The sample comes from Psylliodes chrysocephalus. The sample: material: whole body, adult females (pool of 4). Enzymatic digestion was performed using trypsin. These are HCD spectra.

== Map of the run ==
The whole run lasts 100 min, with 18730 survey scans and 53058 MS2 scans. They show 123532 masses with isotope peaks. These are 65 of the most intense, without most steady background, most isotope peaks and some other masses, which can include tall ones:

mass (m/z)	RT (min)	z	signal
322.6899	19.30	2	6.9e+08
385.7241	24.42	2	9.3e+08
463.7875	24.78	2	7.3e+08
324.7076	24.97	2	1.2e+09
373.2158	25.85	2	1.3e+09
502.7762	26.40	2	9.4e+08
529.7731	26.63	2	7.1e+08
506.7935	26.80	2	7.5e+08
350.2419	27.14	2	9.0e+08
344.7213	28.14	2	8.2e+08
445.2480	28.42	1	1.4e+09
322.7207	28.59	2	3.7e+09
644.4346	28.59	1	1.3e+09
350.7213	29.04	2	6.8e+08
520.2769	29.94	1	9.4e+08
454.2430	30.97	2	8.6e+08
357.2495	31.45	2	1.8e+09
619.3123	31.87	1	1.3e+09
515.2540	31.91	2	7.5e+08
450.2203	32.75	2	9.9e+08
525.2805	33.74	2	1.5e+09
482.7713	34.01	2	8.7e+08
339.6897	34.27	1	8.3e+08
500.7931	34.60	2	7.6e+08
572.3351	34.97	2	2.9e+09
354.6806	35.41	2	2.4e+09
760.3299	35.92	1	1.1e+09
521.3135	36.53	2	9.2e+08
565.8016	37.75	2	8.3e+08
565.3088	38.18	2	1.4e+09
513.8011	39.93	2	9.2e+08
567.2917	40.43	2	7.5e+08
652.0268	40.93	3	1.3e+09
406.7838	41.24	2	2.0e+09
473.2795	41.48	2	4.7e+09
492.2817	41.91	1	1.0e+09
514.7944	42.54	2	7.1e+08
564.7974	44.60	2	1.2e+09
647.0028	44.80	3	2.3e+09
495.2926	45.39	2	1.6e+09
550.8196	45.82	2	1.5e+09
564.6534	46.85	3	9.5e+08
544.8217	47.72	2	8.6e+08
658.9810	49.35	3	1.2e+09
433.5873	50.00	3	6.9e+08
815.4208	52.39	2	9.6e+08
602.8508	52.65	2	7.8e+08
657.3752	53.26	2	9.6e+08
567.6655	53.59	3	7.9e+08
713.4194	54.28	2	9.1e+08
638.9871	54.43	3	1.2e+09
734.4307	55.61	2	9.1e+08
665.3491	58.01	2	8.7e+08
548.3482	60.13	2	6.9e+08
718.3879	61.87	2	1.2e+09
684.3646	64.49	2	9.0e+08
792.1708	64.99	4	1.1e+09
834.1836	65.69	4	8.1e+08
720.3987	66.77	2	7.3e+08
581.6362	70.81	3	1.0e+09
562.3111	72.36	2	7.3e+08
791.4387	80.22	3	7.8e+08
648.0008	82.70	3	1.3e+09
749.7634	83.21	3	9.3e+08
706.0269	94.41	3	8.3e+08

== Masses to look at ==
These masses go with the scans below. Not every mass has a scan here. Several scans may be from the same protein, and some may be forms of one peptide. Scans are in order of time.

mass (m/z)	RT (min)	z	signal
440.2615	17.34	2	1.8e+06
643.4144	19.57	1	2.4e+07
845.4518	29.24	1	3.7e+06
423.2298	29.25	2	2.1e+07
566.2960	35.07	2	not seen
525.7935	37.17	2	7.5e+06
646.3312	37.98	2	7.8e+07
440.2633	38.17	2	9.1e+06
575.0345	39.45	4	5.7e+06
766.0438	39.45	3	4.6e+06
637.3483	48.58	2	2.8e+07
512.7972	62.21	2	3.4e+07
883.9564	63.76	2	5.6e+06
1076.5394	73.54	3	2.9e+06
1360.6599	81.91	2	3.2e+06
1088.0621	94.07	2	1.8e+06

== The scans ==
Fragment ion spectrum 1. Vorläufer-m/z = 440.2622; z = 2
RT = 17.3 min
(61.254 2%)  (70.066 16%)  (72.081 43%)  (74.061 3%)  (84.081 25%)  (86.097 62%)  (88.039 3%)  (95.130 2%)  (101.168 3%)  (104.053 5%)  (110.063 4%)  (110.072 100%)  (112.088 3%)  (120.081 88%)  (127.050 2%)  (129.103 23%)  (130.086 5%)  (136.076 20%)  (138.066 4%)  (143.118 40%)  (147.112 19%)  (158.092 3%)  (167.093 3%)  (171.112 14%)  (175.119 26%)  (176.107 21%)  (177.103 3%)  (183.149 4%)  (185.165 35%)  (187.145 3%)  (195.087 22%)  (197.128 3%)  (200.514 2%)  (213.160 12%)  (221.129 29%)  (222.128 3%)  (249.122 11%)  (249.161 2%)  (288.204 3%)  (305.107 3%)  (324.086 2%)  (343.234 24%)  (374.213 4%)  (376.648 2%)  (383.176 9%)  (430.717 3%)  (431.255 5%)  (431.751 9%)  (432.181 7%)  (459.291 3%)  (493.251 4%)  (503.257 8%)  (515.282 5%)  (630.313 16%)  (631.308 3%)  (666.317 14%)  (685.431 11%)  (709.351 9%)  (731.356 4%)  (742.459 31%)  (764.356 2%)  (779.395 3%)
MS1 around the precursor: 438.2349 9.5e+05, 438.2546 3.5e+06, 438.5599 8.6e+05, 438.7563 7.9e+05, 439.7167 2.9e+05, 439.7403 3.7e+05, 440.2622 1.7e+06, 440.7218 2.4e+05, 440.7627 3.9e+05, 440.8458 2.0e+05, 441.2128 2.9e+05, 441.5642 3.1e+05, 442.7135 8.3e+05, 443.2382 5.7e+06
Best match: HGANILVR
Assignment confidence: 0.50
Other possibilities: none
Peak assignments:
(61.254 2%) [?]  (70.066 16%) [?]  (72.081 43%) [immonium V]  (74.061 3%) [?]  (84.081 25%) [?]  (86.097 62%) [immonium L/I]  (88.039 3%) [?]  (95.130 2%) [?]  (101.168 3%) [?]  (104.053 5%) [?]  (110.063 4%) [?]  (110.072 100%) [immonium H]  (112.088 3%) [immonium R-NH3]  (120.081 88%) [?]  (127.050 2%) [?]  (129.103 23%) [?]  (130.086 5%) [?]  (136.076 20%) [?]  (138.066 4%) [?]  (143.118 40%) [?]  (147.112 19%) [?]  (158.092 3%) [y1-NH3]  (167.093 3%) [a2]  (171.112 14%) [?]  (175.119 26%) [y1]  (176.107 21%) [?]  (177.103 3%) [?]  (183.149 4%) [?]  (185.165 35%) [?]  (187.145 3%) [?]  (195.087 22%) [b2]  (197.128 3%) [?]  (200.514 2%) [?]  (213.160 12%) [?]  (221.129 29%) [?]  (222.128 3%) [?]  (249.122 11%) [?]  (249.161 2%) [?]  (288.204 3%) [?]  (305.107 3%) [?]  (324.086 2%) [?]  (343.234 24%) [?]  (374.213 4%) [?]  (376.648 2%) [?]  (383.176 9%) [?]  (430.717 3%) [?]  (431.255 5%) [precursor-H2O^2]  (431.751 9%) [precursor-NH3^2]  (432.181 7%) [?]  (459.291 3%) [?]  (493.251 4%) [b5]  (503.257 8%) [?]  (515.282 5%) [?]  (630.313 16%) [?]  (631.308 3%) [?]  (666.317 14%) [?]  (685.431 11%) [y6]  (709.351 9%) [?]  (731.356 4%) [?]  (742.459 31%) [y7]  (764.356 2%) [?]  (779.395 3%) [?]

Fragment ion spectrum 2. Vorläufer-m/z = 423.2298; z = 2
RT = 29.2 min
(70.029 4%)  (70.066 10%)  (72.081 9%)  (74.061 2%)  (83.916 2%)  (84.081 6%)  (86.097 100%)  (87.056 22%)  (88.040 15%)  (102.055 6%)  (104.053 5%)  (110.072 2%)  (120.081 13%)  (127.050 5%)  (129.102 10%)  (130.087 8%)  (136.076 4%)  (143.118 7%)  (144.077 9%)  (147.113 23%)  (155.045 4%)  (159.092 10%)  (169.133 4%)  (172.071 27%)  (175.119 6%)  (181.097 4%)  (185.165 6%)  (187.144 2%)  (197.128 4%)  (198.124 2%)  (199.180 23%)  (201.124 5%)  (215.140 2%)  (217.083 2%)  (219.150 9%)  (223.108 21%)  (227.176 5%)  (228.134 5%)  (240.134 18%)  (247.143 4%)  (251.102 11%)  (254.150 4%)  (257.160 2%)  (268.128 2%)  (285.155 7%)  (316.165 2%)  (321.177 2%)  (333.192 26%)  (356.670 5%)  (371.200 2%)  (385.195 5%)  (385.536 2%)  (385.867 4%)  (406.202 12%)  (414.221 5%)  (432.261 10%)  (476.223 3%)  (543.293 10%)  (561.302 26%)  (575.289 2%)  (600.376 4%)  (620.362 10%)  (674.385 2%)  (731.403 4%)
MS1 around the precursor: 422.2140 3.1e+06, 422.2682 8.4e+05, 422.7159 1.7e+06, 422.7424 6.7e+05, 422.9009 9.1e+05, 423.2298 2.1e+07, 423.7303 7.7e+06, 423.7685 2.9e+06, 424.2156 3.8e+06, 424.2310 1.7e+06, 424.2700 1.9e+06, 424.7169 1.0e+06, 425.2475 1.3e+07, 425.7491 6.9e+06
Best match: NGIEVWK
Assignment confidence: 0.99
Other possibilities: none
Peak assignments:
(70.029 4%) [?]  (70.066 10%) [?]  (72.081 9%) [immonium V]  (74.061 2%) [?]  (83.916 2%) [?]  (84.081 6%) [immonium K-NH3]  (86.097 100%) [immonium L/I]  (87.056 22%) [a1]  (88.040 15%) [?]  (102.055 6%) [immonium E]  (104.053 5%) [?]  (110.072 2%) [?]  (120.081 13%) [?]  (127.050 5%) [?]  (129.102 10%) [y1-H2O]  (130.087 8%) [y1-NH3]  (136.076 4%) [?]  (143.118 7%) [?]  (144.077 9%) [a2]  (147.113 23%) [y1]  (155.045 4%) [b2-NH3]  (159.092 10%) [immonium W]  (169.133 4%) [?]  (172.071 27%) [b2]  (175.119 6%) [?]  (181.097 4%) [?]  (185.165 6%) [?]  (187.144 2%) [?]  (197.128 4%) [?]  (198.124 2%) [?]  (199.180 23%) [?]  (201.124 5%) [?]  (215.140 2%) [?]  (217.083 2%) [?]  (219.150 9%) [?]  (223.108 21%) [?]  (227.176 5%) [?]  (228.134 5%) [?]  (240.134 18%) [?]  (247.143 4%) [?]  (251.102 11%) [?]  (254.150 4%) [?]  (257.160 2%) [a3]  (268.128 2%) [b3-NH3]  (285.155 7%) [b3]  (316.165 2%) [y2-NH3]  (321.177 2%) [?]  (333.192 26%) [y2]  (356.670 5%) [?]  (371.200 2%) [?]  (385.195 5%) [?]  (385.536 2%) [?]  (385.867 4%) [?]  (406.202 12%) [?]  (414.221 5%) [precursor-H2O^2]  (432.261 10%) [y3]  (476.223 3%) [?]  (543.293 10%) [y4-H2O]  (561.302 26%) [y4]  (575.289 2%) [?]  (600.376 4%) [?]  (620.362 10%) [?]  (674.385 2%) [y5]  (731.403 4%) [y6]

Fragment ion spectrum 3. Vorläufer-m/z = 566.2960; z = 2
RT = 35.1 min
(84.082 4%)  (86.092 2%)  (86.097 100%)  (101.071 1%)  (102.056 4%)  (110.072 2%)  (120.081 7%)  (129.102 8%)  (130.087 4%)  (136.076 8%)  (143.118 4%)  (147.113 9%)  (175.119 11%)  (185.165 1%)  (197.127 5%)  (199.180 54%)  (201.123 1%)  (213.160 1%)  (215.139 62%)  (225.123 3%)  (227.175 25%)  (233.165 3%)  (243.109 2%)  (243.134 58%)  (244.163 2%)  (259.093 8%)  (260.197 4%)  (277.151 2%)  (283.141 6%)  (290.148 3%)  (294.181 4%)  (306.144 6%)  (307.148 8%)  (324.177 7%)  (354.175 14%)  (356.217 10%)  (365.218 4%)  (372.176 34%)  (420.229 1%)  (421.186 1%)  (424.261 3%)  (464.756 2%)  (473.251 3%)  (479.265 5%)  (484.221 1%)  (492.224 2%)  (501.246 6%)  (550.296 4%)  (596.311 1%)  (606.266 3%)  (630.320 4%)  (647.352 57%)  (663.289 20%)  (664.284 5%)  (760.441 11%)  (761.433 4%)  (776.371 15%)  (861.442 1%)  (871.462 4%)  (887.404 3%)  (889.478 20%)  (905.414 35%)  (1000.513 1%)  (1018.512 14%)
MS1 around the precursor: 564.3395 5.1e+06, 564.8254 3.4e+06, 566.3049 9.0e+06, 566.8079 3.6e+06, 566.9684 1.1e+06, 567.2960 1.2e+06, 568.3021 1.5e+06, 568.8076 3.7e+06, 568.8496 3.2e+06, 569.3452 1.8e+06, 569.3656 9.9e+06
Best match: IIELGNAMDR
Assignment confidence: 0.99
Other possibilities: none
Peak assignments:
(84.082 4%) [?]  (86.092 2%) [?]  (86.097 100%) [immonium L/I]  (101.071 1%) [?]  (102.056 4%) [immonium E]  (110.072 2%) [?]  (120.081 7%) [?]  (129.102 8%) [?]  (130.087 4%) [?]  (136.076 8%) [?]  (143.118 4%) [?]  (147.113 9%) [?]  (175.119 11%) [y1]  (185.165 1%) [?]  (197.127 5%) [?]  (199.180 54%) [a2]  (201.123 1%) [?]  (213.160 1%) [?]  (215.139 62%) [?]  (225.123 3%) [?]  (227.175 25%) [b2]  (233.165 3%) [?]  (243.109 2%) [GNA internal]  (243.134 58%) [?]  (244.163 2%) [?]  (259.093 8%) [?]  (260.197 4%) [?]  (277.151 2%) [?]  (283.141 6%) [?]  (290.148 3%) [y2]  (294.181 4%) [?]  (306.144 6%) [?]  (307.148 8%) [?]  (324.177 7%) [?]  (354.175 14%) [?]  (356.217 10%) [b3]  (365.218 4%) [?]  (372.176 34%) [?]  (420.229 1%) [?]  (421.186 1%) [y3]  (424.261 3%) [?]  (464.756 2%) [?]  (473.251 3%) [?]  (479.265 5%) [?]  (484.221 1%) [?]  (492.224 2%) [y4]  (501.246 6%) [?]  (550.296 4%) [?]  (596.311 1%) [?]  (606.266 3%) [y5]  (630.320 4%) [?]  (647.352 57%) [?]  (663.289 20%) [y6]  (664.284 5%) [?]  (760.441 11%) [?]  (761.433 4%) [?]  (776.371 15%) [y7]  (861.442 1%) [?]  (871.462 4%) [?]  (887.404 3%) [y8-H2O]  (889.478 20%) [?]  (905.414 35%) [y8]  (1000.513 1%) [?]  (1018.512 14%) [?]
Probably mixed in: IEELPANAFK/2 at m/z 566.31, with y1 147.113, b2 243.134, y2 294.181, y3 365.218, b3 372.176, y5 550.296, y6 647.352, y8 889.478

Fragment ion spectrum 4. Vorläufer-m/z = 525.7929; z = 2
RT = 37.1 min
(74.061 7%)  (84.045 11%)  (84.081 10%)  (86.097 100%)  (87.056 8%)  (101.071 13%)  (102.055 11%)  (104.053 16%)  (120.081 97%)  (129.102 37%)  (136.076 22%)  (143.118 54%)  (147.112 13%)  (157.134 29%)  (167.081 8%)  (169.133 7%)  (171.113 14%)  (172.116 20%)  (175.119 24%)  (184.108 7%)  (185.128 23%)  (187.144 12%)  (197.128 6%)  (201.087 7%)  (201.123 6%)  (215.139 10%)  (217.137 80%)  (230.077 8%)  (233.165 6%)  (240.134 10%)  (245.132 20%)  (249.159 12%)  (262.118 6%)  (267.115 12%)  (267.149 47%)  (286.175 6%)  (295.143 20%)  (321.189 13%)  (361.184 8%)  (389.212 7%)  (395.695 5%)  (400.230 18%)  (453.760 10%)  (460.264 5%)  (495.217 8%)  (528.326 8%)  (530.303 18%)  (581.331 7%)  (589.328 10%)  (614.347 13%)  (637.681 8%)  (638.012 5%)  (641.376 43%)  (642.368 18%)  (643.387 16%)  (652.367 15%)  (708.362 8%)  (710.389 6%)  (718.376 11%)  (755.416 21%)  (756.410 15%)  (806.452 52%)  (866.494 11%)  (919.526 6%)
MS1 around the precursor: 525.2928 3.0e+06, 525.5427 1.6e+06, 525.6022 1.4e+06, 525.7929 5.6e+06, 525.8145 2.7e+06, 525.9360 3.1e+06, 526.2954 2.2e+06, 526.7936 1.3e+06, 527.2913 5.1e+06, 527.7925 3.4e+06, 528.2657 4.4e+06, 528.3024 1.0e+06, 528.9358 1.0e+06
Best match: MIYIQNLR
Assignment confidence: 0.99
Other possibilities: none
Peak assignments:
(74.061 7%) [?]  (84.045 11%) [immonium Q-NH3]  (84.081 10%) [?]  (86.097 100%) [immonium L/I]  (87.056 8%) [immonium N]  (101.071 13%) [immonium Q]  (102.055 11%) [?]  (104.053 16%) [immonium M]  (120.081 97%) [?]  (129.102 37%) [?]  (136.076 22%) [immonium Y]  (143.118 54%) [?]  (147.112 13%) [?]  (157.134 29%) [?]  (167.081 8%) [?]  (169.133 7%) [?]  (171.113 14%) [?]  (172.116 20%) [?]  (175.119 24%) [y1]  (184.108 7%) [?]  (185.128 23%) [?]  (187.144 12%) [?]  (197.128 6%) [?]  (201.087 7%) [?]  (201.123 6%) [?]  (215.139 10%) [?]  (217.137 80%) [a2]  (230.077 8%) [?]  (233.165 6%) [?]  (240.134 10%) [?]  (245.132 20%) [b2]  (249.159 12%) [?]  (262.118 6%) [?]  (267.115 12%) [?]  (267.149 47%) [?]  (286.175 6%) [?]  (295.143 20%) [?]  (321.189 13%) [?]  (361.184 8%) [?]  (389.212 7%) [?]  (395.695 5%) [?]  (400.230 18%) [?]  (453.760 10%) [?]  (460.264 5%) [?]  (495.217 8%) [?]  (528.326 8%) [?]  (530.303 18%) [y4]  (581.331 7%) [?]  (589.328 10%) [?]  (614.347 13%) [?]  (637.681 8%) [?]  (638.012 5%) [?]  (641.376 43%) [?]  (642.368 18%) [?]  (643.387 16%) [y5]  (652.367 15%) [?]  (708.362 8%) [?]  (710.389 6%) [?]  (718.376 11%) [?]  (755.416 21%) [?]  (756.410 15%) [?]  (806.452 52%) [y6]  (866.494 11%) [?]  (919.526 6%) [y7]
Probably mixed in: IATLAASYLK/2 at m/z 525.81, with y1 147.112, b2 185.128, b3 286.175, y5 581.331, y6 652.367, y8 866.494

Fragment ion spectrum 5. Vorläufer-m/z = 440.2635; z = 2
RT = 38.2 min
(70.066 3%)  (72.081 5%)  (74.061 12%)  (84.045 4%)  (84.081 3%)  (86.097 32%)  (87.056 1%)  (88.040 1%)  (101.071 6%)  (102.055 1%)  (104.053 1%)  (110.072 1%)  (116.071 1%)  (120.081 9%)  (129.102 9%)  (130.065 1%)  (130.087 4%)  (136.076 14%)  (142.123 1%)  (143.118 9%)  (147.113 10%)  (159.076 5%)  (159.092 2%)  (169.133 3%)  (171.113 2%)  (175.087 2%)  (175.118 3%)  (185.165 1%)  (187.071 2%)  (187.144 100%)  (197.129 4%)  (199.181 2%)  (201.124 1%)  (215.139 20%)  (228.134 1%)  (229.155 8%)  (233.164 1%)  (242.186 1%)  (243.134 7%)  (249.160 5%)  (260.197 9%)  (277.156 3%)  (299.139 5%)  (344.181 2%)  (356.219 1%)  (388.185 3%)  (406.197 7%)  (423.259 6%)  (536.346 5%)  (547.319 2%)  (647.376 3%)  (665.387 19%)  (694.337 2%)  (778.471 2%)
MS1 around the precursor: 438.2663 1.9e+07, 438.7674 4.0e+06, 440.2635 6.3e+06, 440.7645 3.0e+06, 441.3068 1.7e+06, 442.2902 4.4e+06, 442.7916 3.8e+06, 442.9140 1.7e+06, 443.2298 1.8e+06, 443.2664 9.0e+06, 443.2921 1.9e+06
Best match: TLELYLK
Assignment confidence: 0.99
Other possibilities: none
Peak assignments:
(70.066 3%) [?]  (72.081 5%) [?]  (74.061 12%) [a1]  (84.045 4%) [immonium E-H2O]  (84.081 3%) [immonium K-NH3]  (86.097 32%) [immonium L/I]  (87.056 1%) [?]  (88.040 1%) [?]  (101.071 6%) [?]  (102.055 1%) [immonium E]  (104.053 1%) [?]  (110.072 1%) [?]  (116.071 1%) [?]  (120.081 9%) [?]  (129.102 9%) [y1-H2O]  (130.065 1%) [?]  (130.087 4%) [y1-NH3]  (136.076 14%) [immonium Y]  (142.123 1%) [?]  (143.118 9%) [?]  (147.113 10%) [y1]  (159.076 5%) [?]  (159.092 2%) [?]  (169.133 3%) [?]  (171.113 2%) [?]  (175.087 2%) [?]  (175.118 3%) [?]  (185.165 1%) [?]  (187.071 2%) [?]  (187.144 100%) [a2]  (197.129 4%) [b2-H2O]  (199.181 2%) [?]  (201.124 1%) [?]  (215.139 20%) [b2]  (228.134 1%) [?]  (229.155 8%) [?]  (233.164 1%) [?]  (242.186 1%) [y2-H2O]  (243.134 7%) [LE internal]  (249.160 5%) [LY-CO internal]  (260.197 9%) [y2]  (277.156 3%) [LY internal]  (299.139 5%) [?]  (344.181 2%) [b3]  (356.219 1%) [LEL internal]  (388.185 3%) [ELY-H2O internal]  (406.197 7%) [ELY internal]  (423.259 6%) [y3]  (536.346 5%) [y4]  (547.319 2%) [?]  (647.376 3%) [y5-H2O]  (665.387 19%) [y5]  (694.337 2%) [?]  (778.471 2%) [y6]

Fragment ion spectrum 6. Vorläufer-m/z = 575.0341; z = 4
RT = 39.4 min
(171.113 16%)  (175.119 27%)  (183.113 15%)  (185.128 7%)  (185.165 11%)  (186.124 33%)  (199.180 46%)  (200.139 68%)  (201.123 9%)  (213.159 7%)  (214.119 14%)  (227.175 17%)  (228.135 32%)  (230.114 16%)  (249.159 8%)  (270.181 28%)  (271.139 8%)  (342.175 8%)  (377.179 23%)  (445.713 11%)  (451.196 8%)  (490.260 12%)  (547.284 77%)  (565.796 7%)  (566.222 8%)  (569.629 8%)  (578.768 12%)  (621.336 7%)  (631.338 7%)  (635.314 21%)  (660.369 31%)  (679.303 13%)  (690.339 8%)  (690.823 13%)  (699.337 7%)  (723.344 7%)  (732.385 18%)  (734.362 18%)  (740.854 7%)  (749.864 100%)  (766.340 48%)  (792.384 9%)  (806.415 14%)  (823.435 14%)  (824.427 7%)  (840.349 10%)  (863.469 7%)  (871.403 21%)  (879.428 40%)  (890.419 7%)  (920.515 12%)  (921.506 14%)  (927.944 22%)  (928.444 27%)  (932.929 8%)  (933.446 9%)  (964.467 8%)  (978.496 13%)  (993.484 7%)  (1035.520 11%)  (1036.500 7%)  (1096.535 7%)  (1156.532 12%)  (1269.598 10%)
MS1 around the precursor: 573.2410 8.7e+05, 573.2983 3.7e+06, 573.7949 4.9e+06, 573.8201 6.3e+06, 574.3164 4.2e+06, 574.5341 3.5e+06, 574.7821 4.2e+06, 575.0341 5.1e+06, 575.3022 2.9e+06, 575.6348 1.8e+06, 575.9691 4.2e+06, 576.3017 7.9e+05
Best match: NLNVLNC[+57.0215]PHHC[+57.0215]IYIGISDR as its M+2 isotope
Assignment confidence: 0.98
Other possibilities: none
Peak assignments:
(171.113 16%) [?]  (175.119 27%) [y1]  (183.113 15%) [?]  (185.128 7%) [?]  (185.165 11%) [?]  (186.124 33%) [?]  (199.180 46%) [?]  (200.139 68%) [a2]  (201.123 9%) [?]  (213.159 7%) [?]  (214.119 14%) [?]  (227.175 17%) [?]  (228.135 32%) [b2]  (230.114 16%) [?]  (249.159 8%) [?]  (270.181 28%) [?]  (271.139 8%) [?]  (342.175 8%) [b3]  (377.179 23%) [y3]  (445.713 11%) [?]  (451.196 8%) [?]  (490.260 12%) [y4]  (547.284 77%) [y5]  (565.796 7%) [?]  (566.222 8%) [?]  (569.629 8%) [?]  (578.768 12%) [?]  (621.336 7%) [?]  (631.338 7%) [?]  (635.314 21%) [?]  (660.369 31%) [y6]  (679.303 13%) [?]  (690.339 8%) [?]  (690.823 13%) [?]  (699.337 7%) [?]  (723.344 7%) [?]  (732.385 18%) [?]  (734.362 18%) [y12^2]  (740.854 7%) [?]  (749.864 100%) [?]  (766.340 48%) [?]  (792.384 9%) [?]  (806.415 14%) [y7-NH3]  (823.435 14%) [y7]  (824.427 7%) [?]  (840.349 10%) [?]  (863.469 7%) [?]  (871.403 21%) [y14^2]  (879.428 40%) [?]  (890.419 7%) [?]  (920.515 12%) [?]  (921.506 14%) [?]  (927.944 22%) [y15^2]  (928.444 27%) [y15^2 13C]  (932.929 8%) [?]  (933.446 9%) [?]  (964.467 8%) [?]  (978.496 13%) [?]  (993.484 7%) [?]  (1035.520 11%) [?]  (1036.500 7%) [?]  (1096.535 7%) [y9]  (1156.532 12%) [?]  (1269.598 10%) [?]

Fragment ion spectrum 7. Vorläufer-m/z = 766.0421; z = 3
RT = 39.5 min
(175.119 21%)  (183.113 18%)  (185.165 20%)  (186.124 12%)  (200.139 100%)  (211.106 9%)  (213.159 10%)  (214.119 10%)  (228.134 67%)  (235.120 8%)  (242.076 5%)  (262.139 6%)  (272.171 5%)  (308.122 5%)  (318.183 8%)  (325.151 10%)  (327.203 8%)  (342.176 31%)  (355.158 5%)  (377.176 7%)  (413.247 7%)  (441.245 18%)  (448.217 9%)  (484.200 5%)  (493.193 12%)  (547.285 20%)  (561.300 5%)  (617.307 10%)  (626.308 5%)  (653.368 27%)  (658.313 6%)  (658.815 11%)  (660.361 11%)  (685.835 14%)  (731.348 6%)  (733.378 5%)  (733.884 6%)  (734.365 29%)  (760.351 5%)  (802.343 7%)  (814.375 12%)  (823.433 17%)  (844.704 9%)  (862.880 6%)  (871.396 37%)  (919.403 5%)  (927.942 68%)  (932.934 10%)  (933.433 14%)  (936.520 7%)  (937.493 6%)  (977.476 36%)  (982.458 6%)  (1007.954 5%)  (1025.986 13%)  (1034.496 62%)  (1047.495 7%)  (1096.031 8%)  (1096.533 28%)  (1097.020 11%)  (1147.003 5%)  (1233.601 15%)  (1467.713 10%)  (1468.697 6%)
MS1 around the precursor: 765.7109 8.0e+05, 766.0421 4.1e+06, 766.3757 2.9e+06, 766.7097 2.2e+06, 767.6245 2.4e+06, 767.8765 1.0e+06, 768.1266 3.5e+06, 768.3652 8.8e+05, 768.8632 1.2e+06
Best match: NLNVLNC[+57.0215]PHHC[+57.0215]IYIGISDR as its M+1 isotope
Assignment confidence: 0.99
Other possibilities: none
Peak assignments:
(175.119 21%) [y1]  (183.113 18%) [?]  (185.165 20%) [VL-CO internal]  (186.124 12%) [NV-CO internal]  (200.139 100%) [a2]  (211.106 9%) [b2-NH3]  (213.159 10%) [VL internal]  (214.119 10%) [NV internal]  (228.134 67%) [b2]  (235.120 8%) [PH internal]  (242.076 5%) [?]  (262.139 6%) [?]  (272.171 5%) [?]  (308.122 5%) [?]  (318.183 8%) [?]  (325.151 10%) [b3-NH3]  (327.203 8%) [LNV internal]  (342.176 31%) [b3]  (355.158 5%) [?]  (377.176 7%) [y3]  (413.247 7%) [?]  (441.245 18%) [b4]  (448.217 9%) [?]  (484.200 5%) [?]  (493.193 12%) [?]  (547.285 20%) [y5]  (561.300 5%) [?]  (617.307 10%) [y10^2]  (626.308 5%) [?]  (653.368 27%) [?]  (658.313 6%) [?]  (658.815 11%) [?]  (660.361 11%) [y6]  (685.835 14%) [y11^2]  (731.348 6%) [?]  (733.378 5%) [?]  (733.884 6%) [?]  (734.365 29%) [y12^2]  (760.351 5%) [?]  (802.343 7%) [?]  (814.375 12%) [y13^2]  (823.433 17%) [y7]  (844.704 9%) [?]  (862.880 6%) [y14-NH3^2]  (871.396 37%) [y14^2]  (919.403 5%) [?]  (927.942 68%) [y15^2]  (932.934 10%) [?]  (933.433 14%) [?]  (936.520 7%) [y8]  (937.493 6%) [?]  (977.476 36%) [y16^2]  (982.458 6%) [?]  (1007.954 5%) [?]  (1025.986 13%) [y17-NH3^2]  (1034.496 62%) [y17^2]  (1047.495 7%) [?]  (1096.031 8%) [?]  (1096.533 28%) [y9]  (1097.020 11%) [?]  (1147.003 5%) [?]  (1233.601 15%) [y10]  (1467.713 10%) [y12]  (1468.697 6%) [?]

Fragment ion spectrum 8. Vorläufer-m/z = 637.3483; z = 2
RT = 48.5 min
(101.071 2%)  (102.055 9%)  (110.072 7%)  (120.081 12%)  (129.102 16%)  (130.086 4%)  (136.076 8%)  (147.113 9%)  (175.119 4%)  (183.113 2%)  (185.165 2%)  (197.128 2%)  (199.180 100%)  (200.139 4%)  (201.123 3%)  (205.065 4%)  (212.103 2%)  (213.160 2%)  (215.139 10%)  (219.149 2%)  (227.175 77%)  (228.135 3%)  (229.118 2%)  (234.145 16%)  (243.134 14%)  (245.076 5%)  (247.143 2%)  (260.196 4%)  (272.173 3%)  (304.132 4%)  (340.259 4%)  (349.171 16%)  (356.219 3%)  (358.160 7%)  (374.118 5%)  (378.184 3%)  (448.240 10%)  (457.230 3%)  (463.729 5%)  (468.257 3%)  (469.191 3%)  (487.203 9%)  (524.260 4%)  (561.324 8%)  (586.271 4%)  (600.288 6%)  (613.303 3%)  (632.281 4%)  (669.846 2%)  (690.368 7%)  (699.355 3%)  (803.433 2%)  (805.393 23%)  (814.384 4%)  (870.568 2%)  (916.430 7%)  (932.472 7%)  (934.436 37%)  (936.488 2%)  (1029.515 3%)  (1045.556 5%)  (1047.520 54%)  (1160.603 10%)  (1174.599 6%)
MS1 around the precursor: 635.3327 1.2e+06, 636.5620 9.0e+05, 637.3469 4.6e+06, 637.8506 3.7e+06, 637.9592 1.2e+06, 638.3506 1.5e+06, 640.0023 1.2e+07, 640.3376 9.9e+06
Best match: ILIEDELVDSK
Assignment confidence: 0.99
Other possibilities: none
Peak assignments:
(101.071 2%) [?]  (102.055 9%) [immonium E]  (110.072 7%) [?]  (120.081 12%) [?]  (129.102 16%) [y1-H2O]  (130.086 4%) [y1-NH3]  (136.076 8%) [?]  (147.113 9%) [y1]  (175.119 4%) [?]  (183.113 2%) [?]  (185.165 2%) [LV-CO internal]  (197.128 2%) [?]  (199.180 100%) [a2]  (200.139 4%) [?]  (201.123 3%) [?]  (205.065 4%) [?]  (212.103 2%) [?]  (213.160 2%) [LV internal]  (215.139 10%) [IE-CO internal]  (219.149 2%) [?]  (227.175 77%) [b2]  (228.135 3%) [?]  (229.118 2%) [?]  (234.145 16%) [y2]  (243.134 14%) [IE internal]  (245.076 5%) [ED internal]  (247.143 2%) [?]  (260.196 4%) [?]  (272.173 3%) [?]  (304.132 4%) [?]  (340.259 4%) [b3]  (349.171 16%) [y3]  (356.219 3%) [LIE internal]  (358.160 7%) [IED internal]  (374.118 5%) [EDE internal]  (378.184 3%) [?]  (448.240 10%) [y4]  (457.230 3%) [DELV internal]  (463.729 5%) [?]  (468.257 3%) [?]  (469.191 3%) [?]  (487.203 9%) [IEDE internal]  (524.260 4%) [y9^2]  (561.324 8%) [y5]  (586.271 4%) [?]  (600.288 6%) [?]  (613.303 3%) [?]  (632.281 4%) [?]  (669.846 2%) [?]  (690.368 7%) [y6]  (699.355 3%) [?]  (803.433 2%) [?]  (805.393 23%) [y7]  (814.384 4%) [?]  (870.568 2%) [?]  (916.430 7%) [y8-H2O]  (932.472 7%) [?]  (934.436 37%) [y8]  (936.488 2%) [?]  (1029.515 3%) [y9-H2O]  (1045.556 5%) [?]  (1047.520 54%) [y9]  (1160.603 10%) [y10]  (1174.599 6%) [?]

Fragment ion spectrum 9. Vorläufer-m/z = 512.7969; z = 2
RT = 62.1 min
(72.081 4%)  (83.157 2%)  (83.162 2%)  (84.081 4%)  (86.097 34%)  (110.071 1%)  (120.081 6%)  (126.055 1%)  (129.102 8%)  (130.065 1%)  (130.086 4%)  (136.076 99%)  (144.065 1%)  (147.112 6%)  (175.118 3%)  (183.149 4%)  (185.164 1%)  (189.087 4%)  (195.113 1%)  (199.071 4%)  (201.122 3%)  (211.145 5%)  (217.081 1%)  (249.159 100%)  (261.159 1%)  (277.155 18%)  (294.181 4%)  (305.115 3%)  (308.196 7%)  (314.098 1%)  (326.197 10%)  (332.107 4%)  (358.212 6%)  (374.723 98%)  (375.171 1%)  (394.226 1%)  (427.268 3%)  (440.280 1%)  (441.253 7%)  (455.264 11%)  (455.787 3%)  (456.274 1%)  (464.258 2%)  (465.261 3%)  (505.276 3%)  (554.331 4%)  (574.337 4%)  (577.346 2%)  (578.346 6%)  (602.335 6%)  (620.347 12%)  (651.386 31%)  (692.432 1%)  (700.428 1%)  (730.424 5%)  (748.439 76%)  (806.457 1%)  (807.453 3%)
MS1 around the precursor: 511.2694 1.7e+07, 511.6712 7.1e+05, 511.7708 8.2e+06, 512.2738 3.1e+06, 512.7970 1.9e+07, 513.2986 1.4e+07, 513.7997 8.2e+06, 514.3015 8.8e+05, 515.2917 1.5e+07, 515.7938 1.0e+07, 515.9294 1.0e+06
Best match: YLPPLFFK
Assignment confidence: 0.99
Other possibilities: none
Peak assignments:
(72.081 4%) [?]  (83.157 2%) [?]  (83.162 2%) [?]  (84.081 4%) [immonium K-NH3]  (86.097 34%) [immonium L/I]  (110.071 1%) [?]  (120.081 6%) [immonium F]  (126.055 1%) [?]  (129.102 8%) [y1-H2O]  (130.065 1%) [?]  (130.086 4%) [y1-NH3]  (136.076 99%) [immonium Y]  (144.065 1%) [?]  (147.112 6%) [y1]  (175.118 3%) [?]  (183.149 4%) [LP-CO internal]  (185.164 1%) [?]  (189.087 4%) [?]  (195.113 1%) [PP internal]  (199.071 4%) [?]  (201.122 3%) [?]  (211.145 5%) [LP internal]  (217.081 1%) [?]  (249.159 100%) [a2]  (261.159 1%) [LF internal]  (277.155 18%) [b2]  (294.181 4%) [y2]  (305.115 3%) [?]  (308.196 7%) [LPP internal]  (314.098 1%) [?]  (326.197 10%) [y5^2]  (332.107 4%) [?]  (358.212 6%) [PLF internal]  (374.723 98%) [y6^2]  (375.171 1%) [?]  (394.226 1%) [?]  (427.268 3%) [?]  (440.280 1%) [?]  (441.253 7%) [y3]  (455.264 11%) [PPLF internal]  (455.787 3%) [?]  (456.274 1%) [?]  (464.258 2%) [?]  (465.261 3%) [?]  (505.276 3%) [?]  (554.331 4%) [y4]  (574.337 4%) [?]  (577.346 2%) [?]  (578.346 6%) [?]  (602.335 6%) [PPLFF internal]  (620.347 12%) [?]  (651.386 31%) [y5]  (692.432 1%) [?]  (700.428 1%) [?]  (730.424 5%) [?]  (748.439 76%) [y6]  (806.457 1%) [?]  (807.453 3%) [?]

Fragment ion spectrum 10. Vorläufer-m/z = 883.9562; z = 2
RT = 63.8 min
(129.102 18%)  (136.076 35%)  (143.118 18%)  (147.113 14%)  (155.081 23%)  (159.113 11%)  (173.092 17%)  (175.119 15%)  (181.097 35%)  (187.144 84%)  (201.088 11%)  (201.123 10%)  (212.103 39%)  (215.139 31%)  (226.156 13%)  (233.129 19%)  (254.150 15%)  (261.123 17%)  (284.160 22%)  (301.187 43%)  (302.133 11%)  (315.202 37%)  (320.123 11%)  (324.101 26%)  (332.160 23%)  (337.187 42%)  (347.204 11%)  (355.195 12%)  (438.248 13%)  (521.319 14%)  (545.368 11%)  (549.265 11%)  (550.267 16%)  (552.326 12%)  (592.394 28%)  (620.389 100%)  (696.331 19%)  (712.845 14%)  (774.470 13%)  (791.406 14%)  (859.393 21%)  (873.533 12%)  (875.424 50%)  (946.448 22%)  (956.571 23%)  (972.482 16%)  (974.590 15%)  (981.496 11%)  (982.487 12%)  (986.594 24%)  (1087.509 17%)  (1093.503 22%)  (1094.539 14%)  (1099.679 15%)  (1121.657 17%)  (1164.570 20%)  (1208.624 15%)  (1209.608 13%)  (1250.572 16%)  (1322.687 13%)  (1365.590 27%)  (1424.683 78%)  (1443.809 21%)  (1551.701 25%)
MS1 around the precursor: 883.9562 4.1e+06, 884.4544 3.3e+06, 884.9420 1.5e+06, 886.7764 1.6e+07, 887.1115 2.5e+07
Best match: YC[+57.0215]SEQINDIVLTAIK
Assignment confidence: 0.90
Other possibilities: none
Peak assignments:
(129.102 18%) [y1-H2O]  (136.076 35%) [immonium Y]  (143.118 18%) [?]  (147.113 14%) [y1]  (155.081 23%) [?]  (159.113 11%) [?]  (173.092 17%) [?]  (175.119 15%) [?]  (181.097 35%) [?]  (187.144 84%) [?]  (201.088 11%) [?]  (201.123 10%) [?]  (212.103 39%) [?]  (215.139 31%) [?]  (226.156 13%) [?]  (233.129 19%) [?]  (254.150 15%) [?]  (261.123 17%) [?]  (284.160 22%) [?]  (301.187 43%) [?]  (302.133 11%) [?]  (315.202 37%) [?]  (320.123 11%) [?]  (324.101 26%) [b2]  (332.160 23%) [?]  (337.187 42%) [?]  (347.204 11%) [?]  (355.195 12%) [?]  (438.248 13%) [?]  (521.319 14%) [?]  (545.368 11%) [y5]  (549.265 11%) [?]  (550.267 16%) [?]  (552.326 12%) [?]  (592.394 28%) [?]  (620.389 100%) [?]  (696.331 19%) [?]  (712.845 14%) [?]  (774.470 13%) [?]  (791.406 14%) [?]  (859.393 21%) [?]  (873.533 12%) [?]  (875.424 50%) [?]  (946.448 22%) [?]  (956.571 23%) [?]  (972.482 16%) [?]  (974.590 15%) [?]  (981.496 11%) [?]  (982.487 12%) [?]  (986.594 24%) [y9]  (1087.509 17%) [?]  (1093.503 22%) [?]  (1094.539 14%) [?]  (1099.679 15%) [y10]  (1121.657 17%) [?]  (1164.570 20%) [?]  (1208.624 15%) [?]  (1209.608 13%) [?]  (1250.572 16%) [?]  (1322.687 13%) [?]  (1365.590 27%) [?]  (1424.683 78%) [?]  (1443.809 21%) [y13]  (1551.701 25%) [?]

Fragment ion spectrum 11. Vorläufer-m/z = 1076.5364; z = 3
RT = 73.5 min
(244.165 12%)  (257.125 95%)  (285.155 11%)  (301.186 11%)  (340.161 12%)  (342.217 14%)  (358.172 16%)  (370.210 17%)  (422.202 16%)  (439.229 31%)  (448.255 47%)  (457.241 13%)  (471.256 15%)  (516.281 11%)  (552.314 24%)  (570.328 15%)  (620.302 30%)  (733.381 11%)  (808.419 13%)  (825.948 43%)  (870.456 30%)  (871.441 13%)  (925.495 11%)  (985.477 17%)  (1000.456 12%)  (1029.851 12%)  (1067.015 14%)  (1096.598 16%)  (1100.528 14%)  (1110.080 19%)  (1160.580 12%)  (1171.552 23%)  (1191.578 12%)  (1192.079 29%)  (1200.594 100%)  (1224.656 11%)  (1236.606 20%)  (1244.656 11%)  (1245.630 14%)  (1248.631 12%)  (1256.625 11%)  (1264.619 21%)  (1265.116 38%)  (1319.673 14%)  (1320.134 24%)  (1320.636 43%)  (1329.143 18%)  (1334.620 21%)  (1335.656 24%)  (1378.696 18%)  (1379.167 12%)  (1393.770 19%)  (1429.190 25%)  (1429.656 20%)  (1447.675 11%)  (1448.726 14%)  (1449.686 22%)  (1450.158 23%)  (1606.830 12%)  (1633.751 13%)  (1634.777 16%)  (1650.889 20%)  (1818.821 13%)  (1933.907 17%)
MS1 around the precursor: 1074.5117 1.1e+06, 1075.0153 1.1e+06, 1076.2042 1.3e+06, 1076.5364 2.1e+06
Best match: GQAITVQGAPGSLLN[+0.9840]GQGELYWDHIGDFGPK as its M+1 isotope
Assignment confidence: 0.60
Other possibilities: GQAITVQ[+0.9840]GAPGSLLNGQGELYWDHIGDFGPK as its M+1 isotope - 0.15; GQAITVQGAPGSLLNGQGELYWDHIGDFGPK as its M+2 isotope - 0.10
A deamidated peptide is hard to tell from a heavier isotope of the unmodified one.
Peak assignments for the first candidate:
(244.165 12%) [y2]  (257.125 95%) [b3]  (285.155 11%) [VQG internal]  (301.186 11%) [y3]  (340.161 12%) [?]  (342.217 14%) [a4]  (358.172 16%) [?]  (370.210 17%) [b4]  (422.202 16%) [?]  (439.229 31%) [?]  (448.255 47%) [y4]  (457.241 13%) [?]  (471.256 15%) [b5]  (516.281 11%) [?]  (552.314 24%) [b6-H2O]  (570.328 15%) [b6]  (620.302 30%) [y6]  (733.381 11%) [y7]  (808.419 13%) [b9-H2O]  (825.948 43%) [?]  (870.456 30%) [y8]  (871.441 13%) [?]  (925.495 11%) [?]  (985.477 17%) [y9]  (1000.456 12%) [?]  (1029.851 12%) [?]  (1067.015 14%) [?]  (1096.598 16%) [?]  (1100.528 14%) [?]  (1110.080 19%) [?]  (1160.580 12%) [?]  (1171.552 23%) [y10]  (1191.578 12%) [?]  (1192.079 29%) [y22-H2O^2]  (1200.594 100%) [?]  (1224.656 11%) [?]  (1236.606 20%) [y23^2]  (1244.656 11%) [?]  (1245.630 14%) [?]  (1248.631 12%) [?]  (1256.625 11%) [?]  (1264.619 21%) [?]  (1265.116 38%) [y24^2]  (1319.673 14%) [?]  (1320.134 24%) [y25-H2O^2]  (1320.636 43%) [y25-NH3^2]  (1329.143 18%) [y25^2]  (1334.620 21%) [y11]  (1335.656 24%) [?]  (1378.696 18%) [y26^2]  (1379.167 12%) [?]  (1393.770 19%) [?]  (1429.190 25%) [y27^2]  (1429.656 20%) [?]  (1447.675 11%) [y12]  (1448.726 14%) [b16-NH3]  (1449.686 22%) [?]  (1450.158 23%) [?]  (1606.830 12%) [?]  (1633.751 13%) [y14]  (1634.777 16%) [?]  (1650.889 20%) [?]  (1818.821 13%) [y16]  (1933.907 17%) [y17]

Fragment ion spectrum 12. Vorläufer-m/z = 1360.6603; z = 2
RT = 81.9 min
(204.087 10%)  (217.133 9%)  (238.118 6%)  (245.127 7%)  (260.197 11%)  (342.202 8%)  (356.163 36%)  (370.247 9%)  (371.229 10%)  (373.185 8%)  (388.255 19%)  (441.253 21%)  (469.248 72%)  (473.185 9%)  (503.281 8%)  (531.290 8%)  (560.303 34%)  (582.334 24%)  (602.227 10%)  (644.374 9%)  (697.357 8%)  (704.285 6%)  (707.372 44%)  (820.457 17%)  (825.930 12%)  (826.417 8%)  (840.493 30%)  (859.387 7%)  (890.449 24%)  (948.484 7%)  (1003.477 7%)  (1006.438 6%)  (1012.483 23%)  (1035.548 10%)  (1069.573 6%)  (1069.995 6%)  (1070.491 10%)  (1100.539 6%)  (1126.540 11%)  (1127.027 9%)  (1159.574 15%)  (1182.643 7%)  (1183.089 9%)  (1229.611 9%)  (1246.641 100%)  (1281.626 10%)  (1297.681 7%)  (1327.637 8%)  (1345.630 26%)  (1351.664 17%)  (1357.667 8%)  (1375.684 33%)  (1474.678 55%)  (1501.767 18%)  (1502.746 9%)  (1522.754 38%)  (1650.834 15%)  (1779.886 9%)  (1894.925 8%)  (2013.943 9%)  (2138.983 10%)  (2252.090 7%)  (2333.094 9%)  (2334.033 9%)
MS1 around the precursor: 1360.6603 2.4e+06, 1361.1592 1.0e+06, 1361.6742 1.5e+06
Best match: GTPFPFQDTDLGFDLNDPVLNQAAK
Assignment confidence: 0.90
Other possibilities: none
Peak assignments:
(204.087 10%) [?]  (217.133 9%) [?]  (238.118 6%) [b3-H2O]  (245.127 7%) [?]  (260.197 11%) [?]  (342.202 8%) [?]  (356.163 36%) [?]  (370.247 9%) [?]  (371.229 10%) [?]  (373.185 8%) [?]  (388.255 19%) [?]  (441.253 21%) [?]  (469.248 72%) [?]  (473.185 9%) [?]  (503.281 8%) [?]  (531.290 8%) [y5]  (560.303 34%) [?]  (582.334 24%) [?]  (602.227 10%) [?]  (644.374 9%) [y6]  (697.357 8%) [?]  (704.285 6%) [?]  (707.372 44%) [?]  (820.457 17%) [?]  (825.930 12%) [?]  (826.417 8%) [?]  (840.493 30%) [y8]  (859.387 7%) [?]  (890.449 24%) [?]  (948.484 7%) [?]  (1003.477 7%) [?]  (1006.438 6%) [?]  (1012.483 23%) [?]  (1035.548 10%) [?]  (1069.573 6%) [y10]  (1069.995 6%) [?]  (1070.491 10%) [?]  (1100.539 6%) [?]  (1126.540 11%) [?]  (1127.027 9%) [?]  (1159.574 15%) [y21^2]  (1182.643 7%) [y11]  (1183.089 9%) [?]  (1229.611 9%) [?]  (1246.641 100%) [?]  (1281.626 10%) [y23^2]  (1297.681 7%) [y12]  (1327.637 8%) [?]  (1345.630 26%) [?]  (1351.664 17%) [precursor-H2O^2]  (1357.667 8%) [?]  (1375.684 33%) [?]  (1474.678 55%) [?]  (1501.767 18%) [y14]  (1502.746 9%) [?]  (1522.754 38%) [?]  (1650.834 15%) [?]  (1779.886 9%) [?]  (1894.925 8%) [?]  (2013.943 9%) [?]  (2138.983 10%) [?]  (2252.090 7%) [?]  (2333.094 9%) [?]  (2334.033 9%) [?]

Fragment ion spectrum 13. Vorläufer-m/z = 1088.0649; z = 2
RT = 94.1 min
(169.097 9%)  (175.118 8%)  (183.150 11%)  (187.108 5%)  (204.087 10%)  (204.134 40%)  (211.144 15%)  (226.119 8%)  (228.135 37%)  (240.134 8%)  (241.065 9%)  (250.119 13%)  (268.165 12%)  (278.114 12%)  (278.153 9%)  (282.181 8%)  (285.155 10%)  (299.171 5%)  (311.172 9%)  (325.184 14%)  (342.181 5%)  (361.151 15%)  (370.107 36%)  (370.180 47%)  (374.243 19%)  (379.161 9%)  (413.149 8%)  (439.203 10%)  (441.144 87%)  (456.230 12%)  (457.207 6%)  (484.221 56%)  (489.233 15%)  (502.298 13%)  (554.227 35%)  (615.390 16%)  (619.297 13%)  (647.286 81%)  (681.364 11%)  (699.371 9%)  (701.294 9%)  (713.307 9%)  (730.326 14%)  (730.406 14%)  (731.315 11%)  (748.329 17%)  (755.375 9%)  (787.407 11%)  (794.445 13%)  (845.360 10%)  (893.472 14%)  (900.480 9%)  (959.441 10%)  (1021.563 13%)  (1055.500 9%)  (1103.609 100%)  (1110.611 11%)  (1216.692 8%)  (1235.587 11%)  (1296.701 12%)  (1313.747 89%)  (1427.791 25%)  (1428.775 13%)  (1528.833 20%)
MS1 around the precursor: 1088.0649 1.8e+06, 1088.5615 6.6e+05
Best match: C[+39.9949]LLNYTNPLPLYDIQGIGK
Assignment confidence: 0.70
Other possibilities: none
Peak assignments:
(169.097 9%) [?]  (175.118 8%) [?]  (183.150 11%) [PL-CO internal]  (187.108 5%) [y2-NH3]  (204.087 10%) [?]  (204.134 40%) [y2]  (211.144 15%) [PL internal]  (226.119 8%) [?]  (228.135 37%) [LN internal]  (240.134 8%) [?]  (241.065 9%) [?]  (250.119 13%) [NY-CO internal]  (268.165 12%) [?]  (278.114 12%) [NY internal]  (278.153 9%) [?]  (282.181 8%) [?]  (285.155 10%) [?]  (299.171 5%) [IQG internal]  (311.172 9%) [?]  (325.184 14%) [NPL internal]  (342.181 5%) [a3]  (361.151 15%) [NYT-H2O internal]  (370.107 36%) [?]  (370.180 47%) [b3]  (374.243 19%) [y4]  (379.161 9%) [NYT internal]  (413.149 8%) [?]  (439.203 10%) [?]  (441.144 87%) [?]  (456.230 12%) [a4]  (457.207 6%) [?]  (484.221 56%) [b4]  (489.233 15%) [PLYD internal]  (502.298 13%) [y5]  (554.227 35%) [?]  (615.390 16%) [?]  (619.297 13%) [?]  (647.286 81%) [b5]  (681.364 11%) [?]  (699.371 9%) [PLPLYD internal]  (701.294 9%) [?]  (713.307 9%) [?]  (730.326 14%) [b6-H2O]  (730.406 14%) [y7]  (731.315 11%) [?]  (748.329 17%) [b6]  (755.375 9%) [?]  (787.407 11%) [?]  (794.445 13%) [?]  (845.360 10%) [?]  (893.472 14%) [y8]  (900.480 9%) [?]  (959.441 10%) [?]  (1021.563 13%) [?]  (1055.500 9%) [?]  (1103.609 100%) [y10]  (1110.611 11%) [?]  (1216.692 8%) [y11]  (1235.587 11%) [?]  (1296.701 12%) [?]  (1313.747 89%) [y12]  (1427.791 25%) [y13]  (1428.775 13%) [?]  (1528.833 20%) [y14]

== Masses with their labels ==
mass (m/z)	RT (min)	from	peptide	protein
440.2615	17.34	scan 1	HGANILVR (only a guess)	endo-polygalacturonase (A0A9P0GCW3), if the peptide is right
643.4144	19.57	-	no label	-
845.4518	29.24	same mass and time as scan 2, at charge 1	NGIEVWK	DUF19 domain-containing protein (A0A9P0GD46)
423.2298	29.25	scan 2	NGIEVWK	DUF19 domain-containing protein (A0A9P0GD46)
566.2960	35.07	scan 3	IIELGNAMDR	DUF19 domain-containing protein (A0A9P0GD46)
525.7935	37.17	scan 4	MIYIQNLR	RNA transcription, translation and transport factor protein (A0A9P0D995)
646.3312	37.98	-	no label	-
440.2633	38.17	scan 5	TLELYLK	endo-polygalacturonase (A0A9P0GCW3)
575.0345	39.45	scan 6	NLNVLNC[+57.0215]PHHC[+57.0215]IYIGISDR as its M+2 isotope	endo-polygalacturonase (A0A9P0GCW3)
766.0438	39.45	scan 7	NLNVLNC[+57.0215]PHHC[+57.0215]IYIGISDR as its M+1 isotope	endo-polygalacturonase (A0A9P0GCW3)
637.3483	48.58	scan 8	ILIEDELVDSK	DUF19 domain-containing protein (A0A9P0GD46)
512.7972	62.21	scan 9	YLPPLFFK	DUF19 domain-containing protein (A0A9P0GD46)
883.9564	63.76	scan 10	YC[+57.0215]SEQINDIVLTAIK	DUF19 domain-containing protein (A0A9P0GD46)
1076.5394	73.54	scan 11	GQAITVQGAPGSLLN[+0.9840]GQGELYWDHIGDFGPK as its M+1 isotope (uncertain)	endo-polygalacturonase (A0A9P0GCW3)
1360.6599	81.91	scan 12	GTPFPFQDTDLGFDLNDPVLNQAAK	RNA transcription, translation and transport factor protein (A0A9P0D995)
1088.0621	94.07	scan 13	C[+39.9949]LLNYTNPLPLYDIQGIGK (uncertain)	DUF19 domain-containing protein (A0A9P0GD46), if the peptide is right

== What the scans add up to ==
- Scans 2, 3, 8, 9 and 10: 5 peptides of DUF19 domain-containing protein (PSYICH_LOCUS6243, A0A9P0GD46). These scans cover residues 185-199, 308-315, 358-368, 432-441 and 498-504 of its 607 residues. Scan 13 may belong here too.
- Scans 4 and 12: 2 peptides of RNA transcription, translation and transport factor protein (PSYICH_LOCUS14721, A0A9P0D995). These scans cover residues 179-203 and 207-214 of its 245 residues.
- Scans 5, 6, 7 and 11: 3 peptides of endo-polygalacturonase (PSYICH_LOCUS5911, A0A9P0GCW3). These scans cover residues 53-59, 86-116 and 133-151 of its 370 residues. Scan 1 may belong here too.